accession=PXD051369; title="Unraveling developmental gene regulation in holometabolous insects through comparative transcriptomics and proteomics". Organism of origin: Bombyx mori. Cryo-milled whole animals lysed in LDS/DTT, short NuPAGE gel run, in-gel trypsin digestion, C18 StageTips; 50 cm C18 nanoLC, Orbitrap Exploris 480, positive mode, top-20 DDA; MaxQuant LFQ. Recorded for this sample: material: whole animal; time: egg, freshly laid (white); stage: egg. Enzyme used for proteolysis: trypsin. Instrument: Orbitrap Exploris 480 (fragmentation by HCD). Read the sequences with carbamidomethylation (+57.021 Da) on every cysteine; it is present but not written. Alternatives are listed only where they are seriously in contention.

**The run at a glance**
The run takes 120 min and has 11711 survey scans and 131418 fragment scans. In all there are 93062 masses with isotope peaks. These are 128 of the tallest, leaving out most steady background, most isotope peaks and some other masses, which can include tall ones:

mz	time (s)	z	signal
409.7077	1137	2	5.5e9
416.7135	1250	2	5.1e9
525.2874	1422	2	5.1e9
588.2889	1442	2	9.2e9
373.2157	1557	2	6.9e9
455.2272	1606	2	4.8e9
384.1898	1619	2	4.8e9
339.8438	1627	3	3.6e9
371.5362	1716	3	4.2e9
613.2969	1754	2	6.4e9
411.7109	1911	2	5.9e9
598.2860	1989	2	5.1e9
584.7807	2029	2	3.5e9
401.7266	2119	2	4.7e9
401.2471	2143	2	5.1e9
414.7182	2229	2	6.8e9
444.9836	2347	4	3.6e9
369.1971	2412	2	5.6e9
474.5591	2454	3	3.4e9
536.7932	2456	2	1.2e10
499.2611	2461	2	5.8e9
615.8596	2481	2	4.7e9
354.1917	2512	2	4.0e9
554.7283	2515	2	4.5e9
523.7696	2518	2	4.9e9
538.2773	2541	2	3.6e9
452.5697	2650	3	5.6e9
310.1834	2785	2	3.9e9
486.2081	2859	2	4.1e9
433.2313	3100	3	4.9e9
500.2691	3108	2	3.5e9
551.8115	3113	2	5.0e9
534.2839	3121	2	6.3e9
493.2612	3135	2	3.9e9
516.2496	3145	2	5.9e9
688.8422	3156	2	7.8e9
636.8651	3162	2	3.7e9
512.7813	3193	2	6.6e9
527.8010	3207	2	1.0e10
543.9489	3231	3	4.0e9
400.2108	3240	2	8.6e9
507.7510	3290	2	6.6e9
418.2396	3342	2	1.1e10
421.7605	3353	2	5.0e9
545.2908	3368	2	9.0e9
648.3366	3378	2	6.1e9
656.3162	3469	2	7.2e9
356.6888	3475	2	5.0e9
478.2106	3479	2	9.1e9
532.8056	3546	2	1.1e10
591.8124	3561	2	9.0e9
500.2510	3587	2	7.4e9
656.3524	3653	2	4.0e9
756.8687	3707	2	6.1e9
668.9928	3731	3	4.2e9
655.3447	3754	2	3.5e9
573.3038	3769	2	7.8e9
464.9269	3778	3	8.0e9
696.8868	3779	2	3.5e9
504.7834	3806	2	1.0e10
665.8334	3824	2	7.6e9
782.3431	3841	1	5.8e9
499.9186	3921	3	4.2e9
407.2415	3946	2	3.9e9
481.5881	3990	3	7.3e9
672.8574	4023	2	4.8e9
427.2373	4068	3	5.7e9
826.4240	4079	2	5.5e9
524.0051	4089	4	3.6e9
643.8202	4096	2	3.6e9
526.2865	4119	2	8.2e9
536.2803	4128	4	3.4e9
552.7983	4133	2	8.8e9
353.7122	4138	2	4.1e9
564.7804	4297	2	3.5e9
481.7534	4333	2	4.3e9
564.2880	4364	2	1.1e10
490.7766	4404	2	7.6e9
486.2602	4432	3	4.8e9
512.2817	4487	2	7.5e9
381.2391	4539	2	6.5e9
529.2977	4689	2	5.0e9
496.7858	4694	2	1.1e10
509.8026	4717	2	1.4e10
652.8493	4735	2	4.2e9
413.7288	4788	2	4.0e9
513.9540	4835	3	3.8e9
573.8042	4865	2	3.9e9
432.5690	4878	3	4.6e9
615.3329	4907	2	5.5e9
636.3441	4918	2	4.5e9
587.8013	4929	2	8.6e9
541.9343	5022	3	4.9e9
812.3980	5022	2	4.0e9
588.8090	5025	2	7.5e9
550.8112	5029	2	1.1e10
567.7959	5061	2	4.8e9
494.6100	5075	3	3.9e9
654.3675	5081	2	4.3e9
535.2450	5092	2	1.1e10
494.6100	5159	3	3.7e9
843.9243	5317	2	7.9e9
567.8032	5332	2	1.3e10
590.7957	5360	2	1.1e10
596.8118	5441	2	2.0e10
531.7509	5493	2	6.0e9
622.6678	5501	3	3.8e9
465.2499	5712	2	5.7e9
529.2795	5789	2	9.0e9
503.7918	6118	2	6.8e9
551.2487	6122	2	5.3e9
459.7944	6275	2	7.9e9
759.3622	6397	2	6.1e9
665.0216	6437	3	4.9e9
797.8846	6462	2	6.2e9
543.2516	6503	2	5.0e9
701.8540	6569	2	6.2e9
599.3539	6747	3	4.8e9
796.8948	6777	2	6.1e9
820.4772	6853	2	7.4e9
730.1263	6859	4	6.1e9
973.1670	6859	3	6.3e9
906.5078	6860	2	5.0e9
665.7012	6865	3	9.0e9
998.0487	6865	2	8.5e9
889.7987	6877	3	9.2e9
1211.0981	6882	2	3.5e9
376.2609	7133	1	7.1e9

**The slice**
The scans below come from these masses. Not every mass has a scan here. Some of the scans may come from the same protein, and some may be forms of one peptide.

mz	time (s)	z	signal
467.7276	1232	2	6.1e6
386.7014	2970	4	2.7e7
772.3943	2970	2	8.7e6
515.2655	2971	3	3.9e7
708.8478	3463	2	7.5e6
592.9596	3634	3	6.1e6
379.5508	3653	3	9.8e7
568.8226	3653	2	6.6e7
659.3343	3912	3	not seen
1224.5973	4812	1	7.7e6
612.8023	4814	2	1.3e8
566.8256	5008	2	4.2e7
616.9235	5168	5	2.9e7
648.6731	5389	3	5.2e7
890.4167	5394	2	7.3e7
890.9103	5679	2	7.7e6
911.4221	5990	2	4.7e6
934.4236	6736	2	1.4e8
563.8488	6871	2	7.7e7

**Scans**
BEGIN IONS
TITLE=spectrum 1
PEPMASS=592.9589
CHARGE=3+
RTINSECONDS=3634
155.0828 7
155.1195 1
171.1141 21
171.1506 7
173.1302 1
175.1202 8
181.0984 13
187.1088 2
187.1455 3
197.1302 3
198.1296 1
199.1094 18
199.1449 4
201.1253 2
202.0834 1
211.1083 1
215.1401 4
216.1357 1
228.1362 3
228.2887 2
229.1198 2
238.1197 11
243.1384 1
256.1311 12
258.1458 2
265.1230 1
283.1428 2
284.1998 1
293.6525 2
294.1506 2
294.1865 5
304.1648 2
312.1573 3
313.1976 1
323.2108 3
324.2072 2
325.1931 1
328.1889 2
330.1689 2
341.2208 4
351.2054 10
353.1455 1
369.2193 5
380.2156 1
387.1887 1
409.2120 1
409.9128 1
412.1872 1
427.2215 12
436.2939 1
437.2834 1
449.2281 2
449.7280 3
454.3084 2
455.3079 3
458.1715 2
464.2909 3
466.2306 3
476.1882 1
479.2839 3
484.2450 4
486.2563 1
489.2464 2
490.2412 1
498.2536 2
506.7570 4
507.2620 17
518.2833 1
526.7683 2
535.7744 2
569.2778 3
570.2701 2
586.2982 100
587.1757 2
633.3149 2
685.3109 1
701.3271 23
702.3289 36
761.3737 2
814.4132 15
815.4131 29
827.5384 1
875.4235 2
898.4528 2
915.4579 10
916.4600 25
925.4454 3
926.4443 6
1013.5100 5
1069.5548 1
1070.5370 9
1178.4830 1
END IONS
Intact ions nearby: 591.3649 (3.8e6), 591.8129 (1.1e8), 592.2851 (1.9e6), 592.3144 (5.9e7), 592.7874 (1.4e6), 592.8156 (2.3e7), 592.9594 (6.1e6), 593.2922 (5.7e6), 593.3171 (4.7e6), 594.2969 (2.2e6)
Assignments: no assignments
Ranked matches: no peptide assigned

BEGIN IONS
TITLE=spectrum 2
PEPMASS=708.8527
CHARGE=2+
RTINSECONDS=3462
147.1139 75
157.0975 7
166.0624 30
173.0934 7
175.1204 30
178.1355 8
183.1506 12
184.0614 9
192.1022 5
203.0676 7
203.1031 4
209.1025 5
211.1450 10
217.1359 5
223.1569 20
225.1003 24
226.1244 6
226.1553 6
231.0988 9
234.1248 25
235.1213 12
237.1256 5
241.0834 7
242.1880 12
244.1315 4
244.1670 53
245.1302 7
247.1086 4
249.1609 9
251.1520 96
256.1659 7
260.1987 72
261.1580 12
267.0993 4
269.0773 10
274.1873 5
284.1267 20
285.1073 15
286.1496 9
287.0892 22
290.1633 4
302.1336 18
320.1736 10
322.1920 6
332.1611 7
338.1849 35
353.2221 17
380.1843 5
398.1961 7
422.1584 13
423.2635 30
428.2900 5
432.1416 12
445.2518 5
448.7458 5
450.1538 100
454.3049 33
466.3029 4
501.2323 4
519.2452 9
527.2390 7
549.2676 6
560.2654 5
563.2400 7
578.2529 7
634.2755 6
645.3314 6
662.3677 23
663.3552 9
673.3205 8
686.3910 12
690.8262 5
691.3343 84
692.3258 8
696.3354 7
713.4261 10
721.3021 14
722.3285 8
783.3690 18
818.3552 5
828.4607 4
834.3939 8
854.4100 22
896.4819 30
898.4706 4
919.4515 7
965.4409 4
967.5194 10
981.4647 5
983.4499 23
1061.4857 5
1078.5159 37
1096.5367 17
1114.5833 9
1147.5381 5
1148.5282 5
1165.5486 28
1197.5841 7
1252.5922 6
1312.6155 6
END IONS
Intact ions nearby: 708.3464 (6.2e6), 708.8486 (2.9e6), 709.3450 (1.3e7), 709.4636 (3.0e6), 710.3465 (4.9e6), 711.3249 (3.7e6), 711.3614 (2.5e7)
Assignments:
m/z 147.11: y1 +K
m/z 261.16: y2 +N
m/z 519.25: y4 +EE
m/z 634.28: y5 +D
m/z 721.30: y6 +S
m/z 834.39: y7 +L
m/z 981.46: y8 +F
m/z 1078.52: y9 +P
m/z 1165.55: y10 +S
m/z 251.15: b2 +LH
m/z 338.18: b3 +S
m/z 244.13: y2-NH3
m/z 501.23: y4-H2O
m/z 1061.49: y9-NH3
m/z 1147.54: y10-H2O
m/z 1148.53: y10-NH3
m/z 320.17: b3-H2O
m/z 223.16: a2
m/z 332.16: internal-SPF
m/z 445.25: internal-SPFL
Ranked matches: {"LHSPFLSDEENK as its M+1 isotope": "near certain, 99%"}
From: 6-pyruvoyl tetrahydrobiopterin synthase (692791, Q2F6C9)

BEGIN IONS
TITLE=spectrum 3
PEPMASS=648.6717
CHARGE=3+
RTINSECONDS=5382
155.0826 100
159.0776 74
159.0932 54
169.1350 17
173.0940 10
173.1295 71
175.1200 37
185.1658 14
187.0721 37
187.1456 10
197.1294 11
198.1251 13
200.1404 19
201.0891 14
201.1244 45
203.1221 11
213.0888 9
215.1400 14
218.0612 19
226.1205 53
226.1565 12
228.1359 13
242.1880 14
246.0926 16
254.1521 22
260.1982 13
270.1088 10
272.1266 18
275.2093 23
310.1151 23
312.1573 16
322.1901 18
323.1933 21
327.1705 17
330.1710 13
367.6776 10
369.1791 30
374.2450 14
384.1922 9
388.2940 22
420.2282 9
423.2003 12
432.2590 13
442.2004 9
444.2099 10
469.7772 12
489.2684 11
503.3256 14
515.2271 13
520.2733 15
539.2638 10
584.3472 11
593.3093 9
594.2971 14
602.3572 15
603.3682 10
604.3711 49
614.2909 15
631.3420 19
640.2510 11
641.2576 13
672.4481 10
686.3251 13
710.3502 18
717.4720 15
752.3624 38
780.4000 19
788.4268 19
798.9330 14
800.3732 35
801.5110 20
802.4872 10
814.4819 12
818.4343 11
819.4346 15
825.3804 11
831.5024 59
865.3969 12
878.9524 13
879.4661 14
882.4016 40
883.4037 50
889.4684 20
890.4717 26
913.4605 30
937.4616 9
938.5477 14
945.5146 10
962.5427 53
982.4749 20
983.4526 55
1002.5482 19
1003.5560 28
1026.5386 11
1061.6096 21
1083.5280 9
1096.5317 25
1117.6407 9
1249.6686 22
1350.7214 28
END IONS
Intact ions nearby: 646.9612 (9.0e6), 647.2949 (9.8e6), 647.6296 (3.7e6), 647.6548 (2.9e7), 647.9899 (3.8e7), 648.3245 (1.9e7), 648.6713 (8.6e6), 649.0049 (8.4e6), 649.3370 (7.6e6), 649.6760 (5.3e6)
Assignments:
m/z 275.21: y2 +KK
m/z 388.29: y3 +L
m/z 503.33: y4 +D
m/z 604.37: y5 +T
m/z 831.50: y7 +NI
m/z 962.54: y8 +M
m/z 1061.61: y9 +V
m/z 1249.67: y11 +GM
m/z 1350.72: y12 +T
m/z 788.43: y14^2 +PQ
m/z 155.08: b2 +GP
m/z 254.15: b3 +V
m/z 369.18: b4 +D
m/z 594.30: b6 +PQ
m/z 752.36: b8 +TG
m/z 883.40: b9 +M
m/z 982.47: b10 +V
m/z 945.51: y8-NH3
m/z 865.40: b9-H2O
m/z 226.16: a3
m/z 312.16: internal-PVD
m/z 327.17: internal-PQT
m/z 330.17: internal-ITD
m/z 384.19: internal-PQTG
m/z 444.21: internal-NITD
Ranked matches: {"GPVDPQTGMVMNITDLKK": "near certain, 98%"}
From: 6-pyruvoyl tetrahydrobiopterin synthase (692791, Q2F6C9)
Probable co-eluting peptide: EAALLNFYSNR/2 at m/z 649.33, with y1 175.12, b2 201.09, b3 272.13, y4 539.26, y6 800.37, y7 913.46, y8 1026.54

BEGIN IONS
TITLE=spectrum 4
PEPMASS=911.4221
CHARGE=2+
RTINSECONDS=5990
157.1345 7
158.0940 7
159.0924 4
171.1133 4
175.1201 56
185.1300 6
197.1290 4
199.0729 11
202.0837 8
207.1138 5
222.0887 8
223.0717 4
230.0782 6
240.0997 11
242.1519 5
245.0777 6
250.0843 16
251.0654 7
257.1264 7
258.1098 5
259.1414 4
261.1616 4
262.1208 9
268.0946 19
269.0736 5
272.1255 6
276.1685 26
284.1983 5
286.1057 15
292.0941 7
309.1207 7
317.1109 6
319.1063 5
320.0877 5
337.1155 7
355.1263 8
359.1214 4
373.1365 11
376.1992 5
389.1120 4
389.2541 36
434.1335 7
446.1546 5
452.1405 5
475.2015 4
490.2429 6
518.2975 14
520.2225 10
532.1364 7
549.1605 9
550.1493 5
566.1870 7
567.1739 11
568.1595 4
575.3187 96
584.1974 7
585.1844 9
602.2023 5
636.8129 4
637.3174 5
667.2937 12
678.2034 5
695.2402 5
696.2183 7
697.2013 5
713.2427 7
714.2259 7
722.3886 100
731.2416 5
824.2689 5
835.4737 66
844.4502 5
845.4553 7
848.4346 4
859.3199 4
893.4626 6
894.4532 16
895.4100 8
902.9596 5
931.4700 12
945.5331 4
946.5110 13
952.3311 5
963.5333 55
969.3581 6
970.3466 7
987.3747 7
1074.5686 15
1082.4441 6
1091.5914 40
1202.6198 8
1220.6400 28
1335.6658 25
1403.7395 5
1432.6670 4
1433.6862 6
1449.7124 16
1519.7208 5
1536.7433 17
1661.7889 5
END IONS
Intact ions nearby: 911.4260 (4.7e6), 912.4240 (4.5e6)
Assignments:
m/z 175.12: y1 +R
m/z 276.17: y2 +T
m/z 389.25: y3 +L
m/z 518.30: y4 +E
m/z 575.32: y5 +G
m/z 722.39: y6 +F
m/z 835.47: y7 +L
m/z 963.53: y8 +Q
m/z 1091.59: y9 +Q
m/z 1220.64: y10 +E
m/z 1335.67: y11 +D
m/z 1449.71: y12 +N
m/z 1536.74: y13 +S
m/z 286.11: b2 +[Acetyl]-EN
m/z 373.14: b3 +S
m/z 859.32: b7
m/z 987.37: b8 +Q
m/z 158.09: y1-NH3
m/z 259.14: y2-NH3
m/z 946.51: y8-NH3
m/z 1074.57: y9-NH3
m/z 1202.62: y10-H2O
m/z 1519.72: y13-NH3
m/z 268.09: b2-H2O
m/z 355.13: b3-H2O
m/z 584.20: b5-H2O
m/z 585.18: b5-NH3
m/z 713.24: b6-H2O
m/z 714.23: b6-NH3
m/z 969.36: b8-H2O
m/z 970.35: b8-NH3
m/z 1082.44: b9-H2O
m/z 258.11: a2
m/z 202.08: internal-NS
m/z 230.08: internal-ND
m/z 242.15: internal-QL
m/z 245.08: internal-DE
m/z 257.13: internal-QQ
m/z 261.16: internal-LF
m/z 317.11: internal-SND
m/z 359.12: internal-NDE
m/z 446.15: internal-SNDE
Ranked matches: {"[Acetyl]-ENSNDEQQLFGELTR": "likely, 65%"}
From: 30K protein 24 (101735775, H9B457), if the peptide is right

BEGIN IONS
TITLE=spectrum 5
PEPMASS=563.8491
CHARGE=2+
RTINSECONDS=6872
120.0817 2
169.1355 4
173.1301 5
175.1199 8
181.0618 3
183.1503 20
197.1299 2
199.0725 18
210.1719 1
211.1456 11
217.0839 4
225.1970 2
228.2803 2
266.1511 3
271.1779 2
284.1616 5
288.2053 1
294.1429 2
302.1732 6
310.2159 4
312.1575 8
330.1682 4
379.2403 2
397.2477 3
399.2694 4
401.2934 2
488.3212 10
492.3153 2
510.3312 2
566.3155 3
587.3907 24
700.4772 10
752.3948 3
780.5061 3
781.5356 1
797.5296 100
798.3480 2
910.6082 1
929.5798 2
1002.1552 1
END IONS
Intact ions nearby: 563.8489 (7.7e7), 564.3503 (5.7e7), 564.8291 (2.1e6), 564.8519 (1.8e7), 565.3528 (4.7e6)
Assignments:
m/z 175.12: y1 +R
m/z 288.21: y2 +I
m/z 401.29: y3 +I
m/z 488.32: y4 +S
m/z 587.39: y5 +V
m/z 700.48: y6 +I
m/z 797.53: y7 +P
m/z 399.27: y7^2
m/z 910.61: y8 +L
m/z 217.08: b2 +[Acetyl]-SS
m/z 330.17: b3 +L
m/z 271.18: y2-NH3
m/z 780.51: y7-NH3
m/z 199.07: b2-H2O
m/z 312.16: b3-H2O
m/z 302.17: a3
m/z 183.15: internal-LP-CO
m/z 211.15: internal-LP
m/z 310.22: internal-PIV
m/z 397.25: internal-PIVS
m/z 510.33: internal-PIVSI
Ranked matches: {"[Acetyl]-SSLPIVSIIR": "near certain, 99%"}
From: 6-pyruvoyl tetrahydrobiopterin synthase (692791, Q2F6C9)

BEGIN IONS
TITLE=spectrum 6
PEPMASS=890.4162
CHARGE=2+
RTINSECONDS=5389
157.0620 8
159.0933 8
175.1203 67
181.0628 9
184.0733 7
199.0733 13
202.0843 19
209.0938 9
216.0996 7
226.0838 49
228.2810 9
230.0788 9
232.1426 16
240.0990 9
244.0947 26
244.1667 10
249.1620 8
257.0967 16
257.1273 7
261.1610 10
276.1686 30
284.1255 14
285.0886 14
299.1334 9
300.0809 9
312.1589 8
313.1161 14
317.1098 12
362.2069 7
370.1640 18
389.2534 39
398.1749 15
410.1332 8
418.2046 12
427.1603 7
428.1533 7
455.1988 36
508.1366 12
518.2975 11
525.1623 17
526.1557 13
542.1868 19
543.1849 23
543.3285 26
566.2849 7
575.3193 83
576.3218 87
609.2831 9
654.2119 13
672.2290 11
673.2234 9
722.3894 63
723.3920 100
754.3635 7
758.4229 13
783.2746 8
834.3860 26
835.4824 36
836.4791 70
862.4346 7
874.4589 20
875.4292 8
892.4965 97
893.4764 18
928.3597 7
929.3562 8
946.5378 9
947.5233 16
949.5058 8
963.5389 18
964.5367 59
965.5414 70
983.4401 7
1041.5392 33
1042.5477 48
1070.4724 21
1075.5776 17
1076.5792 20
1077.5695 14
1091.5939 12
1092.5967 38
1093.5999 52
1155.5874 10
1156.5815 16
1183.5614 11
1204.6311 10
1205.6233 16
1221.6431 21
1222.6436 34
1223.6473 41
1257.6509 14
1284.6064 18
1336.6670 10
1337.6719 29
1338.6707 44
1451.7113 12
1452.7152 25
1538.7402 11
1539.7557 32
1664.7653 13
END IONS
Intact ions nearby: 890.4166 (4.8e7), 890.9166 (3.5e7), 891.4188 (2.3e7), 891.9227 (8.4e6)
Assignments:
m/z 175.12: y1 +R
m/z 276.17: y2 +T
m/z 389.25: y3 +L
m/z 518.30: y4 +E
m/z 575.32: y5 +G
m/z 722.39: y6 +F
m/z 963.54: y8 +QL
m/z 1091.59: y9 +Q
m/z 244.09: b2 +EN
m/z 226.08: b2-H2O
m/z 313.12: b3-H2O
m/z 427.16: b4-H2O
m/z 542.19: b5-H2O
m/z 216.10: a2
m/z 317.11: internal-SND
Ranked matches: {"ENSNDEQQLFGELTR": "near certain, 99%"}
From: 30K protein 24 (101735775, H9B457)

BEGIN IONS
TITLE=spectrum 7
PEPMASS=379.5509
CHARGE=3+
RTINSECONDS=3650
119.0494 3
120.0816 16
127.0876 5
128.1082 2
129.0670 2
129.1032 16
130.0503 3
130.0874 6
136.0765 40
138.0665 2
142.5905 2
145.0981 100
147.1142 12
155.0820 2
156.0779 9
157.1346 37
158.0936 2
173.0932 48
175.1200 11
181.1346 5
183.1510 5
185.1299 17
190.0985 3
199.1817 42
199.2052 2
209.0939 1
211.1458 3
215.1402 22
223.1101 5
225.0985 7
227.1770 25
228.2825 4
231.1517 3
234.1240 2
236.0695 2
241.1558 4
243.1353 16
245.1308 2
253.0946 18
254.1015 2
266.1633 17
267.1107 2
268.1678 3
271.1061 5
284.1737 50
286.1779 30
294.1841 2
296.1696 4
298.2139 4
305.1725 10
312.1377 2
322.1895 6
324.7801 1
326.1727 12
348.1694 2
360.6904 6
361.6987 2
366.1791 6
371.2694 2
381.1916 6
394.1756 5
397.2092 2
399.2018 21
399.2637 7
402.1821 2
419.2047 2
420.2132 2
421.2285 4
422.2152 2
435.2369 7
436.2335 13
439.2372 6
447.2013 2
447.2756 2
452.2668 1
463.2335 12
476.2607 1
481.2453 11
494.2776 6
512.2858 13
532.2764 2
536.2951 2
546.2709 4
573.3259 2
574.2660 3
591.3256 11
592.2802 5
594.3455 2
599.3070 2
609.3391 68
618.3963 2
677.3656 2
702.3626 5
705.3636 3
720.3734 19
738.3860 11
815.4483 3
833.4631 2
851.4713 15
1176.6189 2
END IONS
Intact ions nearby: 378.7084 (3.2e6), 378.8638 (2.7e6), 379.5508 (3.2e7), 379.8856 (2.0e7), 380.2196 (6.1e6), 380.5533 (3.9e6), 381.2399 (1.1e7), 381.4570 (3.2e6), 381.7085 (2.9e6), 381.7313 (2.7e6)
Assignments:
m/z 147.11: y1 +K
m/z 284.17: y2 +H
m/z 142.59: y2^2
m/z 399.20: y3 +D
m/z 512.29: y4 +L
m/z 609.34: y5 +P
m/z 305.17: y5^2
m/z 738.39: y6 +E
m/z 851.47: y7 +L
m/z 322.19: y8^3 +I
m/z 173.09: b2 +TA
m/z 286.18: b3 +I
m/z 399.26: b4 +L
m/z 129.10: y1-H2O
m/z 130.09: y1-NH3
m/z 266.16: y2-H2O
m/z 381.19: y3-H2O
m/z 494.28: y4-H2O
m/z 591.33: y5-H2O
m/z 296.17: y5-H2O^2
m/z 720.37: y6-H2O
m/z 360.69: y6-H2O^2
m/z 833.46: y7-H2O
m/z 155.08: b2-H2O
m/z 268.17: b3-H2O
m/z 145.10: a2
m/z 371.27: a4
m/z 157.13: internal-AI-CO
m/z 183.15: internal-PL-CO
m/z 185.13: internal-AI
m/z 199.18: internal-IL-CO
m/z 211.15: internal-PL
m/z 215.14: internal-LE-CO
m/z 225.10: internal-DH-CO
m/z 227.18: internal-IL
m/z 243.14: internal-LE
m/z 253.09: internal-DH
m/z 298.21: internal-AIL
m/z 326.17: internal-PLD
m/z 366.18: internal-LDH
m/z 463.23: internal-PLDH
Ranked matches: {"TAILEPLDHK": "near certain, 99%"}
From: 6-pyruvoyl tetrahydrobiopterin synthase (692791, Q2F6C9)

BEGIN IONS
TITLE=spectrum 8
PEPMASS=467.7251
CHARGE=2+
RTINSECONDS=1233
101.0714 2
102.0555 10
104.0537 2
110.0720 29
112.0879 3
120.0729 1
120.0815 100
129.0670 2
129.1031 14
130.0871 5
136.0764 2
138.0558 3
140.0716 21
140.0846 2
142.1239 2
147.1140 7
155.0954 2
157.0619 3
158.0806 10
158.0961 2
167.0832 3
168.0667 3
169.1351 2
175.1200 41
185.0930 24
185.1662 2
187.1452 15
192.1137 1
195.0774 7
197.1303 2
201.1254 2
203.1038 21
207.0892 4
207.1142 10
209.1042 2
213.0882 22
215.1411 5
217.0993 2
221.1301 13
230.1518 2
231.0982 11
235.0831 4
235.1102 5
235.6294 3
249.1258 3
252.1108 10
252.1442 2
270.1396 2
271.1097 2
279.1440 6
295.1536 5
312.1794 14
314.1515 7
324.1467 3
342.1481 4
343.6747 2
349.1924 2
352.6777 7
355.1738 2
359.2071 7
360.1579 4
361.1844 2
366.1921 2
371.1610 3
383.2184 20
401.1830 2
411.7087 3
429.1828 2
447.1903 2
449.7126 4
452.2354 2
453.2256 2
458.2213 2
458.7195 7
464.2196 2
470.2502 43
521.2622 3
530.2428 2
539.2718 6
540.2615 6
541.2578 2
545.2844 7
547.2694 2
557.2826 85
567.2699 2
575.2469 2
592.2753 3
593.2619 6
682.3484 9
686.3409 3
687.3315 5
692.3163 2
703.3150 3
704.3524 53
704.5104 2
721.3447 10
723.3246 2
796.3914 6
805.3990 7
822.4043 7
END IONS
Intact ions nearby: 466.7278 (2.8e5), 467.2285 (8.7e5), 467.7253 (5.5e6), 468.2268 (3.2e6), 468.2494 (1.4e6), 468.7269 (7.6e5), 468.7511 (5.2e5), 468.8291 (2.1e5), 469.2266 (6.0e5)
Assignments:
m/z 175.12: y1 +R
m/z 312.18: y2 +H
m/z 383.22: y3 +A
m/z 470.25: y4 +S
m/z 235.63: y4^2
m/z 557.28: y5 +S
m/z 279.14: y5^2
m/z 704.35: y6 +F
m/z 352.68: y6^2
m/z 805.40: y7 +T
m/z 231.10: b2 +ET
m/z 158.10: y1-NH3
m/z 295.15: y2-NH3
m/z 366.19: y3-NH3
m/z 452.24: y4-H2O
m/z 453.23: y4-NH3
m/z 539.27: y5-H2O
m/z 540.26: y5-NH3
m/z 270.14: y5-H2O^2
m/z 686.34: y6-H2O
m/z 687.33: y6-NH3
m/z 343.67: y6-H2O^2
m/z 213.09: b2-H2O
m/z 360.16: b3-H2O
m/z 447.19: b4-H2O
m/z 102.06: a1
m/z 203.10: a2
m/z 458.72: p-H2O^2
m/z 207.11: internal-FS-CO
m/z 209.10: internal-AH
m/z 217.10: internal-FS-H2O
m/z 221.13: internal-TF-CO
m/z 235.11: internal-FS
m/z 249.13: internal-TF
m/z 110.07: immonium H
m/z 112.09: immonium R-NH3
m/z 120.08: immonium F
Ranked matches: {"ETFSSAHR": "near certain, 99%"}
From: 6-pyruvoyl tetrahydrobiopterin synthase (692791, Q2F6C9)
Probable co-eluting peptide: LTKEDAMK/2 at m/z 468.25, with y1 147.11, b2 215.14, y3 349.19, y4 464.22, y5 593.26, y7 822.40

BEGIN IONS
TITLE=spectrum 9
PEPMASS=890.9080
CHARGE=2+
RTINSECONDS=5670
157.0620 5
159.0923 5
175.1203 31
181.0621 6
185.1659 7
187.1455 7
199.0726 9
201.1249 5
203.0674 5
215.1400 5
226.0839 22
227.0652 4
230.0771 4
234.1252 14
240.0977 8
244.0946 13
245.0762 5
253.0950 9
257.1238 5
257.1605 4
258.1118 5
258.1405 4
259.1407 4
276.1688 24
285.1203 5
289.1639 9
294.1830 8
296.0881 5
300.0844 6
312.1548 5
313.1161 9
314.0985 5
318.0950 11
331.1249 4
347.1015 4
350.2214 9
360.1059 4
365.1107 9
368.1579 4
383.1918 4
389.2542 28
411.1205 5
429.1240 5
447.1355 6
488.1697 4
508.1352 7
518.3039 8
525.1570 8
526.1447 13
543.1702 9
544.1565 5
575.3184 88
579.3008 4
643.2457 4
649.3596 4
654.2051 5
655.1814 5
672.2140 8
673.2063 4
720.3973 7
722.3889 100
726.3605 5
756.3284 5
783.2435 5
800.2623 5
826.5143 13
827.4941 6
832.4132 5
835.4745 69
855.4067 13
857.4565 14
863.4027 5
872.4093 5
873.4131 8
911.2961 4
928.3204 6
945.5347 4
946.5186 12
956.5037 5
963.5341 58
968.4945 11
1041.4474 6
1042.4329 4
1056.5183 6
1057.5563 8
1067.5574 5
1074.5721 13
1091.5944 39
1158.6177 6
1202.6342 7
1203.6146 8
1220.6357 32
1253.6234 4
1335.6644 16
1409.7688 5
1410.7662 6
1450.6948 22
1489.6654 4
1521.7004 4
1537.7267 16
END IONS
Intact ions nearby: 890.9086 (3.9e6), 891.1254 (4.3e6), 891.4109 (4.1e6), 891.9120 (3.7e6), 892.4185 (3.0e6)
Against scan 6, the neutral mass is about 0.98 Da heavier. Shared peaks include that scan's b2, y1, y2, y3, y5, y6, y8 and y9.
Assignments:
m/z 175.12: y1 +R
m/z 276.17: y2 +T
m/z 389.25: y3 +L
m/z 575.32: y5 +GE
m/z 722.39: y6 +F
m/z 835.47: y7 +L
m/z 963.53: y8 +Q
m/z 1091.59: y9 +Q
m/z 1220.64: y10 +E
m/z 1335.66: y11 +D
m/z 1450.69: y12 +N[Deamidated]
m/z 1537.73: y13 +S
m/z 244.09: b2 +EN
m/z 331.12: b3 +S
m/z 259.14: y2-NH3
m/z 1074.57: y9-NH3
m/z 1202.63: y10-H2O
m/z 1203.61: y10-NH3
m/z 226.08: b2-H2O
m/z 227.07: b2-NH3
m/z 313.12: b3-H2O
m/z 314.10: b3-NH3
m/z 429.12: b4-NH3
m/z 543.17: b5-H2O
m/z 544.16: b5-NH3
m/z 672.21: b6-H2O
m/z 673.21: b6-NH3
m/z 187.15: internal-LT-CO
m/z 203.07: internal-SN[Deamidated]
m/z 215.14: internal-LT
m/z 240.10: internal-EQ-H2O
m/z 258.11: internal-EQ
m/z 300.08: internal-SN[Deamidated]D-H2O
m/z 318.10: internal-SN[Deamidated]D
m/z 360.11: internal-N[Deamidated]DE
m/z 488.17: internal-N[Deamidated]DEQ
Ranked matches: {"ENSN[Deamidated]DEQQLFGELTR": "near certain, 99%"}
From: 30K protein 24 (101735775, H9B457)

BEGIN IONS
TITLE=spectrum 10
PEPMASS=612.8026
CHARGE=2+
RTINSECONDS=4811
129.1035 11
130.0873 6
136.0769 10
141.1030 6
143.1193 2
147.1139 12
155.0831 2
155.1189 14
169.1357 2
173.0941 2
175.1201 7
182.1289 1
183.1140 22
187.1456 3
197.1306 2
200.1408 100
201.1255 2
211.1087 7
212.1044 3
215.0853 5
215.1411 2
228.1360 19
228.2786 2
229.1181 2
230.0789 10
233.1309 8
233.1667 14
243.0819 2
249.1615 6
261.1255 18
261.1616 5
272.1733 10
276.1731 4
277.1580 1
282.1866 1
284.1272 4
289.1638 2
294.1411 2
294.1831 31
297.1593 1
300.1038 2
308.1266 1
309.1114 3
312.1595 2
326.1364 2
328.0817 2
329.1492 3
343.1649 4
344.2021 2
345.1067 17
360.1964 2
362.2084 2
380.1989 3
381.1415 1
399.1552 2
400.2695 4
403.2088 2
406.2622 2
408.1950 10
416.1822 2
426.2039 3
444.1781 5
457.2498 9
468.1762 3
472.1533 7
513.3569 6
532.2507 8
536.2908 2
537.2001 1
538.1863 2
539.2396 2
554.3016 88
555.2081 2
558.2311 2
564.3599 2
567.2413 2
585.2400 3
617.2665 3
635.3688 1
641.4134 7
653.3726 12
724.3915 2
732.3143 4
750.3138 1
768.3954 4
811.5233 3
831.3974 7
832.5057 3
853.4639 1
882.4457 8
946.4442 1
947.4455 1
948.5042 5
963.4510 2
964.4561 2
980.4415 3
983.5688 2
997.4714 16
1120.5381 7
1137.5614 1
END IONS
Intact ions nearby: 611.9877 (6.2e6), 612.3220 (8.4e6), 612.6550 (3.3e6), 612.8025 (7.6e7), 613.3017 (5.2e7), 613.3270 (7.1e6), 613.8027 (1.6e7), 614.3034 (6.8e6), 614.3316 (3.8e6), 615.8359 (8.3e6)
Assignments:
m/z 147.11: y1 +K
m/z 294.18: y2 +F
m/z 457.25: y3 +Y
m/z 554.30: y4 +P
m/z 653.37: y5 +V
m/z 768.40: y6 +D
m/z 882.45: y7 +N
m/z 997.47: y8 +D
m/z 228.14: b2 +NL
m/z 343.16: b3 +D
m/z 129.10: y1-H2O
m/z 130.09: y1-NH3
m/z 276.17: y2-H2O
m/z 277.16: y2-NH3
m/z 536.29: y4-H2O
m/z 980.44: y8-NH3
m/z 211.11: b2-NH3
m/z 326.14: b3-NH3
m/z 555.21: b5-NH3
m/z 200.14: a2
m/z 169.14: internal-VP-CO
m/z 197.13: internal-VP
m/z 201.13: internal-LD-CO
m/z 229.12: internal-LD
m/z 230.08: internal-DN
m/z 233.13: internal-PY-CO
m/z 261.13: internal-PY
m/z 312.16: internal-DVP
m/z 329.15: internal-NDV
m/z 345.11: internal-DND
m/z 360.20: internal-VPY
m/z 408.20: internal-PYF
m/z 426.20: internal-NDVP
m/z 444.18: internal-DNDV
m/z 136.08: immonium Y
Ranked matches: {"NLDNDVPYFK": "near certain, 99%"}
From: 6-pyruvoyl tetrahydrobiopterin synthase (692791, Q2F6C9)

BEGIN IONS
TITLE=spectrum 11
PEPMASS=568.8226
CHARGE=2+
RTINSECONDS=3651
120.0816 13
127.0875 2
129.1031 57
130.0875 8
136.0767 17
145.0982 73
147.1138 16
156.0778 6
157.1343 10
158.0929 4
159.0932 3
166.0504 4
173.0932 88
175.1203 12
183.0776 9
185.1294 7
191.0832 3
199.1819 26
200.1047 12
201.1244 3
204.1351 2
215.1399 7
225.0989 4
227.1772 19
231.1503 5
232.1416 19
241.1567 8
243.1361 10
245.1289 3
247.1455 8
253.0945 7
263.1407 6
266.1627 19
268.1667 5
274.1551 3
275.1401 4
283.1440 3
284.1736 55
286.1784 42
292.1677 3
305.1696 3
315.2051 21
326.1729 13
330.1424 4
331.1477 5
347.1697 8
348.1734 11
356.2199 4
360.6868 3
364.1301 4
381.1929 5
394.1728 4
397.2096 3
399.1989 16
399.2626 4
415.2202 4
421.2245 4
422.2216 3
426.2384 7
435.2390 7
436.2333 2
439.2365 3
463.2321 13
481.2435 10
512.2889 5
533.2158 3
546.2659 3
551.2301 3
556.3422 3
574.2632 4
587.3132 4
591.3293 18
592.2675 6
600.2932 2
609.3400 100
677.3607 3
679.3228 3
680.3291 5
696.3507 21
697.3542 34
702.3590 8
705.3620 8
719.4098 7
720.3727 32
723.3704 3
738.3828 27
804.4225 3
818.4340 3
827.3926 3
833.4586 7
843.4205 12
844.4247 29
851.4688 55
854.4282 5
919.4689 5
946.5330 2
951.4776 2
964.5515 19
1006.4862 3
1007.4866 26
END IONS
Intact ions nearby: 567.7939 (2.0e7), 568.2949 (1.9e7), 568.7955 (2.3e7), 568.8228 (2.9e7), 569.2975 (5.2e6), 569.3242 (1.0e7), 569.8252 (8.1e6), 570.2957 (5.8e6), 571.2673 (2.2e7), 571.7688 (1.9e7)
The same neutral mass as scan 7, in a different charge state and at about the same time. Recurring here: scan 7's y1, y2, y3, y4, y5, y5^2, y6 and y7.
Assignments:
m/z 147.11: y1 +K
m/z 284.17: y2 +H
m/z 399.20: y3 +D
m/z 512.29: y4 +L
m/z 609.34: y5 +P
m/z 305.17: y5^2
m/z 738.38: y6 +E
m/z 851.47: y7 +L
m/z 426.24: y7^2
m/z 964.55: y8 +I
m/z 173.09: b2 +TA
m/z 286.18: b3 +I
m/z 399.26: b4 +L
m/z 129.10: y1-H2O
m/z 130.09: y1-NH3
m/z 266.16: y2-H2O
m/z 381.19: y3-H2O
m/z 591.33: y5-H2O
m/z 720.37: y6-H2O
m/z 360.69: y6-H2O^2
m/z 833.46: y7-H2O
m/z 268.17: b3-H2O
m/z 145.10: a2
m/z 157.13: internal-AI-CO
m/z 185.13: internal-AI
m/z 199.18: internal-IL-CO
m/z 215.14: internal-LE-CO
m/z 225.10: internal-DH-CO
m/z 227.18: internal-IL
m/z 243.14: internal-LE
m/z 253.09: internal-DH
m/z 326.17: internal-PLD
m/z 356.22: internal-ILE
m/z 463.23: internal-PLDH
Ranked matches: {"TAILEPLDHK": "near certain, 99%"}
From: 6-pyruvoyl tetrahydrobiopterin synthase (692791, Q2F6C9)

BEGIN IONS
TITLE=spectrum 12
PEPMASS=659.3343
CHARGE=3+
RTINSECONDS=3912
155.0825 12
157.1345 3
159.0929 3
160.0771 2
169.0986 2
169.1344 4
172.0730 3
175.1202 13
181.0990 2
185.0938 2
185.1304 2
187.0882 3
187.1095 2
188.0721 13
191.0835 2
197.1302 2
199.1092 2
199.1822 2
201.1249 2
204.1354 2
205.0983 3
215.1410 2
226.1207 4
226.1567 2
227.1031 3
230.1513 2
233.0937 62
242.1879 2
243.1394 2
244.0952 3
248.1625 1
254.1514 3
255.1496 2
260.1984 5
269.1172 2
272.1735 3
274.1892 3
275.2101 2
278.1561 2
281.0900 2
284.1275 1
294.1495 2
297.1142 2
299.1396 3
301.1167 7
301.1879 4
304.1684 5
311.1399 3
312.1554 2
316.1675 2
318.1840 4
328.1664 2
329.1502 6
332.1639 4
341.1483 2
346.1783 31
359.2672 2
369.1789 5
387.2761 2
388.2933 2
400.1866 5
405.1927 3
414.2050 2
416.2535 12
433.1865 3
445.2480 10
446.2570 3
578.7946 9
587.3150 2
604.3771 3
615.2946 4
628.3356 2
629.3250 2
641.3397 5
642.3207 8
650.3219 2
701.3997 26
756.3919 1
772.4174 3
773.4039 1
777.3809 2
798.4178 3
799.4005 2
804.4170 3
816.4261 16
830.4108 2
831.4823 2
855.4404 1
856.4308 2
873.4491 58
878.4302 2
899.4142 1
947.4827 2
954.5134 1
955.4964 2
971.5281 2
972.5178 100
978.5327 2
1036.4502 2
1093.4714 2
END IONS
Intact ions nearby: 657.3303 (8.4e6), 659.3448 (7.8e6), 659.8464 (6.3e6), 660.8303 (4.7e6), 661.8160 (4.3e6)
Relative to scan 3, this peptide measures about 31.99 Da heavier. Shared peaks include that scan's b2, b3, b4, y2, y3 and y5. Shifted by that mass, divided by the ion's charge: that scan's y14^2 to 804.42.
Assignments:
m/z 275.21: y2 +KK
m/z 388.29: y3 +L
m/z 604.38: y5 +TD
m/z 416.25: y7^2 +NI
m/z 978.53: y8 +M[Oxidation]
m/z 641.34: y11^2 +GM[Oxidation]V
m/z 804.42: y14^2 +PQT
m/z 155.08: b2 +GP
m/z 254.15: b3 +V
m/z 369.18: b4 +D
m/z 772.42: y14-CH4SO^2
m/z 226.16: a3
Ranked matches: {"GPVDPQTGM[Oxidation]VM[Oxidation]NITDLKK": "very likely, 90%"}
From: 6-pyruvoyl tetrahydrobiopterin synthase (692791, Q2F6C9)

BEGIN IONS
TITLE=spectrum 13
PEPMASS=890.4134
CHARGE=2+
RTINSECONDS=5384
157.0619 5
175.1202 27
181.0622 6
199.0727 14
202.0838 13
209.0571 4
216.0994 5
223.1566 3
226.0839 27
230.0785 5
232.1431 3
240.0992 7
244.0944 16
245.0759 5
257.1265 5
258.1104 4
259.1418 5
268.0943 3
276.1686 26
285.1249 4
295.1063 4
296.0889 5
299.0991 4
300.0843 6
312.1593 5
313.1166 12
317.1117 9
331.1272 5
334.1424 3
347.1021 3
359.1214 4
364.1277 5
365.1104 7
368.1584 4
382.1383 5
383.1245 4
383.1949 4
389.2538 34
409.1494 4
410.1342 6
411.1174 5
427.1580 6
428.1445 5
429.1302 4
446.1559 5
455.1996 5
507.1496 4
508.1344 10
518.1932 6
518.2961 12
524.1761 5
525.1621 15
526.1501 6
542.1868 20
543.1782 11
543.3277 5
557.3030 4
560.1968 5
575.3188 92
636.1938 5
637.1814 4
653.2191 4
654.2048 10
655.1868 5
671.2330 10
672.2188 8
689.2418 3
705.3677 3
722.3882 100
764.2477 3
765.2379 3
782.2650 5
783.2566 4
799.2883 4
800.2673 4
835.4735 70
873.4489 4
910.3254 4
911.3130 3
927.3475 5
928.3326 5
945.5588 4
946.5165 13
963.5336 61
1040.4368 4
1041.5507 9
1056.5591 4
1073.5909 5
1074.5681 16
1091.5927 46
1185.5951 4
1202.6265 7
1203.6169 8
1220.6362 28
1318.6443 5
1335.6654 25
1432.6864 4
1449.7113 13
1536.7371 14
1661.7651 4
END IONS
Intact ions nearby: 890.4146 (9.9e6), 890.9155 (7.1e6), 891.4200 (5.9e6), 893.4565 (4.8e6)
Same precursor as scan 6 and at about the same time. Shared peaks include scan 6's y1, y2, y3, y4, y5, y6, y8 and y9.
Assignments:
m/z 175.12: y1 +R
m/z 276.17: y2 +T
m/z 389.25: y3 +L
m/z 518.30: y4 +E
m/z 575.32: y5 +G
m/z 722.39: y6 +F
m/z 835.47: y7 +L
m/z 963.53: y8 +Q
m/z 1091.59: y9 +Q
m/z 1220.64: y10 +E
m/z 1335.67: y11 +D
m/z 1449.71: y12 +N
m/z 1536.74: y13 +S
m/z 244.09: b2 +EN
m/z 331.13: b3 +S
m/z 560.20: b5 +ND
m/z 689.24: b6 +E
m/z 259.14: y2-NH3
m/z 557.30: y5-H2O
m/z 705.37: y6-NH3
m/z 1073.59: y9-H2O
m/z 1074.57: y9-NH3
m/z 1202.63: y10-H2O
m/z 1203.62: y10-NH3
m/z 1318.64: y11-NH3
m/z 1432.69: y12-NH3
m/z 226.08: b2-H2O
m/z 313.12: b3-H2O
m/z 427.16: b4-H2O
m/z 428.14: b4-NH3
m/z 542.19: b5-H2O
m/z 671.23: b6-H2O
m/z 672.22: b6-NH3
m/z 799.29: b7-H2O
m/z 800.27: b7-NH3
m/z 927.35: b8-H2O
m/z 928.33: b8-NH3
m/z 1040.44: b9-H2O
m/z 216.10: a2
m/z 202.08: internal-NS
m/z 230.08: internal-ND
m/z 240.10: internal-EQ-H2O
m/z 257.13: internal-QQ
m/z 258.11: internal-EQ
m/z 299.10: internal-SND-H2O
m/z 317.11: internal-SND
m/z 334.14: internal-FGE
m/z 359.12: internal-NDE
m/z 446.16: internal-SNDE
Ranked matches: {"ENSNDEQQLFGELTR": "near certain, 99%"}
From: 30K protein 24 (101735775, H9B457)

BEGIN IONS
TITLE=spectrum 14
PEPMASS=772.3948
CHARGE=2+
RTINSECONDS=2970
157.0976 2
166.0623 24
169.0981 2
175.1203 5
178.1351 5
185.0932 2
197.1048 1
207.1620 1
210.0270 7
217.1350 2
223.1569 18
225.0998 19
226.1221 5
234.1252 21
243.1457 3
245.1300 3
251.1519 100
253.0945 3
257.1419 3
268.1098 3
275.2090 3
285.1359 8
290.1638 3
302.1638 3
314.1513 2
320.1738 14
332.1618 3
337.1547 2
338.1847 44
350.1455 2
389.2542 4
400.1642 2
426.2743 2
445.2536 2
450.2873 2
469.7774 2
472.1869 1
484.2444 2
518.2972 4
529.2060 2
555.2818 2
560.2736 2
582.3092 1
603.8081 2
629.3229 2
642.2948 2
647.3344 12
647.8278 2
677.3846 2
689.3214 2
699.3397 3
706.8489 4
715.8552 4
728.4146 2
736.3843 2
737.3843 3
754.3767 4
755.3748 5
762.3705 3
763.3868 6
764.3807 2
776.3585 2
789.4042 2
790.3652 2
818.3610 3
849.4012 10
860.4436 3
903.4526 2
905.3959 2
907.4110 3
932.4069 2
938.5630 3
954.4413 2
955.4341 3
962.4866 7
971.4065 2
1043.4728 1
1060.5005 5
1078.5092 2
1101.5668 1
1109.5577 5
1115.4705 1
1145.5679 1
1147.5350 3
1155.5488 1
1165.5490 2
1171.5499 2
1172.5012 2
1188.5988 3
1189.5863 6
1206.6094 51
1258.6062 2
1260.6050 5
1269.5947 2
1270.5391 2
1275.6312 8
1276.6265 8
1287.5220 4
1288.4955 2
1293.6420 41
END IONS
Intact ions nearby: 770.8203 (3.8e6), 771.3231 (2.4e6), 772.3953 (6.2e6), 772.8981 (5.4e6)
Assignments:
m/z 275.21: y2 +KK
m/z 389.25: y3 +N
m/z 518.30: y4 +E
m/z 647.33: y5 +E
m/z 762.37: y6 +D
m/z 849.40: y7 +S
m/z 962.49: y8 +L
m/z 1109.56: y9 +F
m/z 555.28: y9^2
m/z 1206.61: y10 +P
m/z 603.81: y10^2
m/z 1293.64: y11 +S
m/z 715.86: y12^2 +H
m/z 251.15: b2 +LH
m/z 338.18: b3 +S
m/z 582.31: b5 +PF
m/z 1155.55: b10
m/z 1269.59: b11 +N
m/z 699.34: b12^2 +K
m/z 1188.60: y10-H2O
m/z 1189.59: y10-NH3
m/z 1275.63: y11-H2O
m/z 1276.63: y11-NH3
m/z 706.85: y12-H2O^2
m/z 320.17: b3-H2O
m/z 677.38: b6-H2O
m/z 223.16: a2
m/z 763.39: p-H2O^2
m/z 157.10: internal-SP-CO
m/z 185.09: internal-SP
m/z 197.10: internal-HS-CO
m/z 217.14: internal-PF-CO
m/z 225.10: internal-HS
m/z 243.15: internal-NK
m/z 245.13: internal-PF
m/z 314.15: internal-SPF-H2O
m/z 332.16: internal-SPF
m/z 560.27: internal-PFLSD
m/z 689.32: internal-PFLSDE
Ranked matches: {"LHSPFLSDEENKK": "near certain, 99%"}
From: 6-pyruvoyl tetrahydrobiopterin synthase (692791, Q2F6C9)

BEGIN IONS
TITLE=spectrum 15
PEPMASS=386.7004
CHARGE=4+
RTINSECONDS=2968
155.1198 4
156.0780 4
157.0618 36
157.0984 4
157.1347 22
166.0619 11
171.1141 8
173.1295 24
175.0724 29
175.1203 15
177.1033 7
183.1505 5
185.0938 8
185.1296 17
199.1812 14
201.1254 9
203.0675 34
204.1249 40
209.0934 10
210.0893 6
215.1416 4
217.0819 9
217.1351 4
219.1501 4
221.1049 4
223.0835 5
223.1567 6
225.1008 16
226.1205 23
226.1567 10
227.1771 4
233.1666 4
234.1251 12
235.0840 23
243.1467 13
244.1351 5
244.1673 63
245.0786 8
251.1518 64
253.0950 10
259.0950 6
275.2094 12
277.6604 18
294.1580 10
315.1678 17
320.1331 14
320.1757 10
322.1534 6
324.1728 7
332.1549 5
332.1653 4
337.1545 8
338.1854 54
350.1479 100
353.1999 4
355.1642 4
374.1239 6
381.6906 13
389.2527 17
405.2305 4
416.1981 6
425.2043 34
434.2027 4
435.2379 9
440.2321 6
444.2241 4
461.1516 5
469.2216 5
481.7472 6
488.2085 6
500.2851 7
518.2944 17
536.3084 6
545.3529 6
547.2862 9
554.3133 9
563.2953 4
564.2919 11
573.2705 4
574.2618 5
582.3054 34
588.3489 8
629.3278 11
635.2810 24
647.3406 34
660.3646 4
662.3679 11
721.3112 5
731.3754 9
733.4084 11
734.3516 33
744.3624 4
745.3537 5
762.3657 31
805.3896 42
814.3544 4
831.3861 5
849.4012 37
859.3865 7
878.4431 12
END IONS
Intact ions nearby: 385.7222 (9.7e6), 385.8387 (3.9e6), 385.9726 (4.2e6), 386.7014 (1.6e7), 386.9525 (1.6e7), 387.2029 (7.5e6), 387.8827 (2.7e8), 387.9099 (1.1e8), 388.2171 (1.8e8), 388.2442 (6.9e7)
Same neutral mass as scan 14, at another charge and at about the same time. The peaks in common include that scan's b3, b5, y2, y3, y4, y5, y6 and y7.
Assignments:
m/z 275.21: y2 +KK
m/z 389.25: y3 +N
m/z 518.29: y4 +E
m/z 647.34: y5 +E
m/z 324.17: y5^2
m/z 762.37: y6 +D
m/z 381.69: y6^2
m/z 849.40: y7 +S
m/z 425.20: y7^2
m/z 481.75: y8^2 +L
m/z 251.15: b2 +LH
m/z 338.19: b3 +S
m/z 435.24: b4 +P
m/z 582.31: b5 +F
m/z 500.29: y4-H2O
m/z 629.33: y5-H2O
m/z 315.17: y5-H2O^2
m/z 744.36: y6-H2O
m/z 831.39: y7-H2O
m/z 416.20: y7-H2O^2
m/z 320.18: b3-H2O
m/z 564.29: b5-H2O
m/z 223.16: a2
m/z 554.31: a5
m/z 322.15: internal-HSP
m/z 332.17: internal-SPF
m/z 374.12: internal-DEE
m/z 461.15: internal-SDEE
m/z 469.22: internal-HSPF
Ranked matches: {"LHSPFLSDEENKK": "near certain, 99%"}
From: 6-pyruvoyl tetrahydrobiopterin synthase (692791, Q2F6C9)

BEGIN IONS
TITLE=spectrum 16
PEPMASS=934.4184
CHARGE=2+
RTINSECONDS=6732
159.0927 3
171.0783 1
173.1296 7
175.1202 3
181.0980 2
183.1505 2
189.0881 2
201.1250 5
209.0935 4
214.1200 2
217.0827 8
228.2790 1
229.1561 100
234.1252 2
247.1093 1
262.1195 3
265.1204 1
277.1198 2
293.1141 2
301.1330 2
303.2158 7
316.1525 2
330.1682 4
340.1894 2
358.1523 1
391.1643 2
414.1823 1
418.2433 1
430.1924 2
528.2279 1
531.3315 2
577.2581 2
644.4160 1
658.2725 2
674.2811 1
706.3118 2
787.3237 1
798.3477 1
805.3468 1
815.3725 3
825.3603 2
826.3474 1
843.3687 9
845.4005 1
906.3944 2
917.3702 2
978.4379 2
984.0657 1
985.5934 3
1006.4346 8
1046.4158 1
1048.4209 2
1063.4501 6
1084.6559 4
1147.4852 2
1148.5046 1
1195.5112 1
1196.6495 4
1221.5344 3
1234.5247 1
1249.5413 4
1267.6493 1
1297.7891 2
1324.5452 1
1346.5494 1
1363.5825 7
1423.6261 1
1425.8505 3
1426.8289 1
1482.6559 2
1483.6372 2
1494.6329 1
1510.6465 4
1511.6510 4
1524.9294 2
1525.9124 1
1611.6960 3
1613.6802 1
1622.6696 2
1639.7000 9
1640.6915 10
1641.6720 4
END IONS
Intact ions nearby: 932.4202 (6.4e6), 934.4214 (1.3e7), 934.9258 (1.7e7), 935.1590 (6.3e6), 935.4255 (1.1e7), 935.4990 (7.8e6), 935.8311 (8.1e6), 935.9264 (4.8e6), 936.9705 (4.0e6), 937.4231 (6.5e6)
Assignments:
m/z 229.16: y2 +PL
m/z 217.08: b2 +TD
m/z 316.15: b3 +V
m/z 430.19: b4 +N
m/z 577.26: b5 +F
m/z 706.31: b6 +E
m/z 843.37: b7 +H
m/z 1006.43: b8 +Y
m/z 1063.45: b9 +G
m/z 1249.54: b10 +W
m/z 1363.58: b11 +N
m/z 1510.65: b12 +F
m/z 1639.70: b13 +E
m/z 340.19: y3-H2O
m/z 845.40: y7-NH3
m/z 825.36: b7-H2O
m/z 826.35: b7-NH3
m/z 1046.42: b9-NH3
m/z 1346.55: b11-NH3
m/z 1622.67: b13-NH3
m/z 189.09: a2
m/z 815.37: a7
m/z 978.44: a8
m/z 1221.53: a10
m/z 1482.66: a12
m/z 1611.70: a13
m/z 214.12: internal-VN
m/z 234.13: internal-NF-CO
m/z 262.12: internal-NF
m/z 277.12: internal-FE
m/z 301.13: internal-HY
m/z 358.15: internal-HYG
m/z 391.16: internal-NFE
m/z 414.18: internal-FEH
m/z 159.09: immonium W
m/z 1511.65: b12 13C
m/z 1640.69: b13 13C
Ranked matches: {"TDVNFEHYGWNFEPL": "very likely, 90%"}
From: 30K protein 24 (101735775, H9B457)
Probable co-eluting peptide: SLEYESQGQGSIVQNVVNNLIIDKR/3 at m/z 935.16, with y1 175.12, b2 201.13, y2 303.22, b3 330.17, y3 418.24, y4 531.33, y5 644.42, y9 1084.66

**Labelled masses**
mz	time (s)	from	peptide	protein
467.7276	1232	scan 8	ETFSSAHR	6-pyruvoyl tetrahydrobiopterin synthase (Q2F6C9)
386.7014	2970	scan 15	LHSPFLSDEENKK	6-pyruvoyl tetrahydrobiopterin synthase (Q2F6C9)
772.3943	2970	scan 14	LHSPFLSDEENKK	6-pyruvoyl tetrahydrobiopterin synthase (Q2F6C9)
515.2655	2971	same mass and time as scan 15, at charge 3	LHSPFLSDEENKK	6-pyruvoyl tetrahydrobiopterin synthase (Q2F6C9)
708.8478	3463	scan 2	LHSPFLSDEENK as its M+1 isotope	6-pyruvoyl tetrahydrobiopterin synthase (Q2F6C9)
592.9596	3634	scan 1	not assigned	-
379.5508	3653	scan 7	TAILEPLDHK	6-pyruvoyl tetrahydrobiopterin synthase (Q2F6C9)
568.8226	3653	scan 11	TAILEPLDHK	6-pyruvoyl tetrahydrobiopterin synthase (Q2F6C9)
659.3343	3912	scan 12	GPVDPQTGM[Oxidation]VM[Oxidation]NITDLKK	6-pyruvoyl tetrahydrobiopterin synthase (Q2F6C9)
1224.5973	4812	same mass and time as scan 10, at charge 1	NLDNDVPYFK	6-pyruvoyl tetrahydrobiopterin synthase (Q2F6C9)
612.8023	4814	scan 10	NLDNDVPYFK	6-pyruvoyl tetrahydrobiopterin synthase (Q2F6C9)
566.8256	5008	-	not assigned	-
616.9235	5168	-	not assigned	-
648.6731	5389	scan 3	GPVDPQTGMVMNITDLKK	6-pyruvoyl tetrahydrobiopterin synthase (Q2F6C9)
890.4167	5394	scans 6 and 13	ENSNDEQQLFGELTR	30K protein 24 (H9B457)
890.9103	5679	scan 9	ENSN[Deamidated]DEQQLFGELTR	30K protein 24 (H9B457)
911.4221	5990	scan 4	[Acetyl]-ENSNDEQQLFGELTR (uncertain)	30K protein 24 (H9B457), if the peptide is right
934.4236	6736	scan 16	TDVNFEHYGWNFEPL	30K protein 24 (H9B457)
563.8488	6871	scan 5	[Acetyl]-SSLPIVSIIR	6-pyruvoyl tetrahydrobiopterin synthase (Q2F6C9)

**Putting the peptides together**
- Scans 2, 3, 5, 7, 8, 10, 11, 12, 14 and 15: 7 peptides of 6-pyruvoyl tetrahydrobiopterin synthase (692791, Q2F6C9). These scans cover residues 2-11, 13-33, 56-73 and 77-96 of its 167 residues.
- Scans 6, 9, 13 and 16: 2 peptides of 30K protein 24 (101735775, H9B457). These scans cover residues 215-244 of its 244 residues. Scan 4 may belong here too.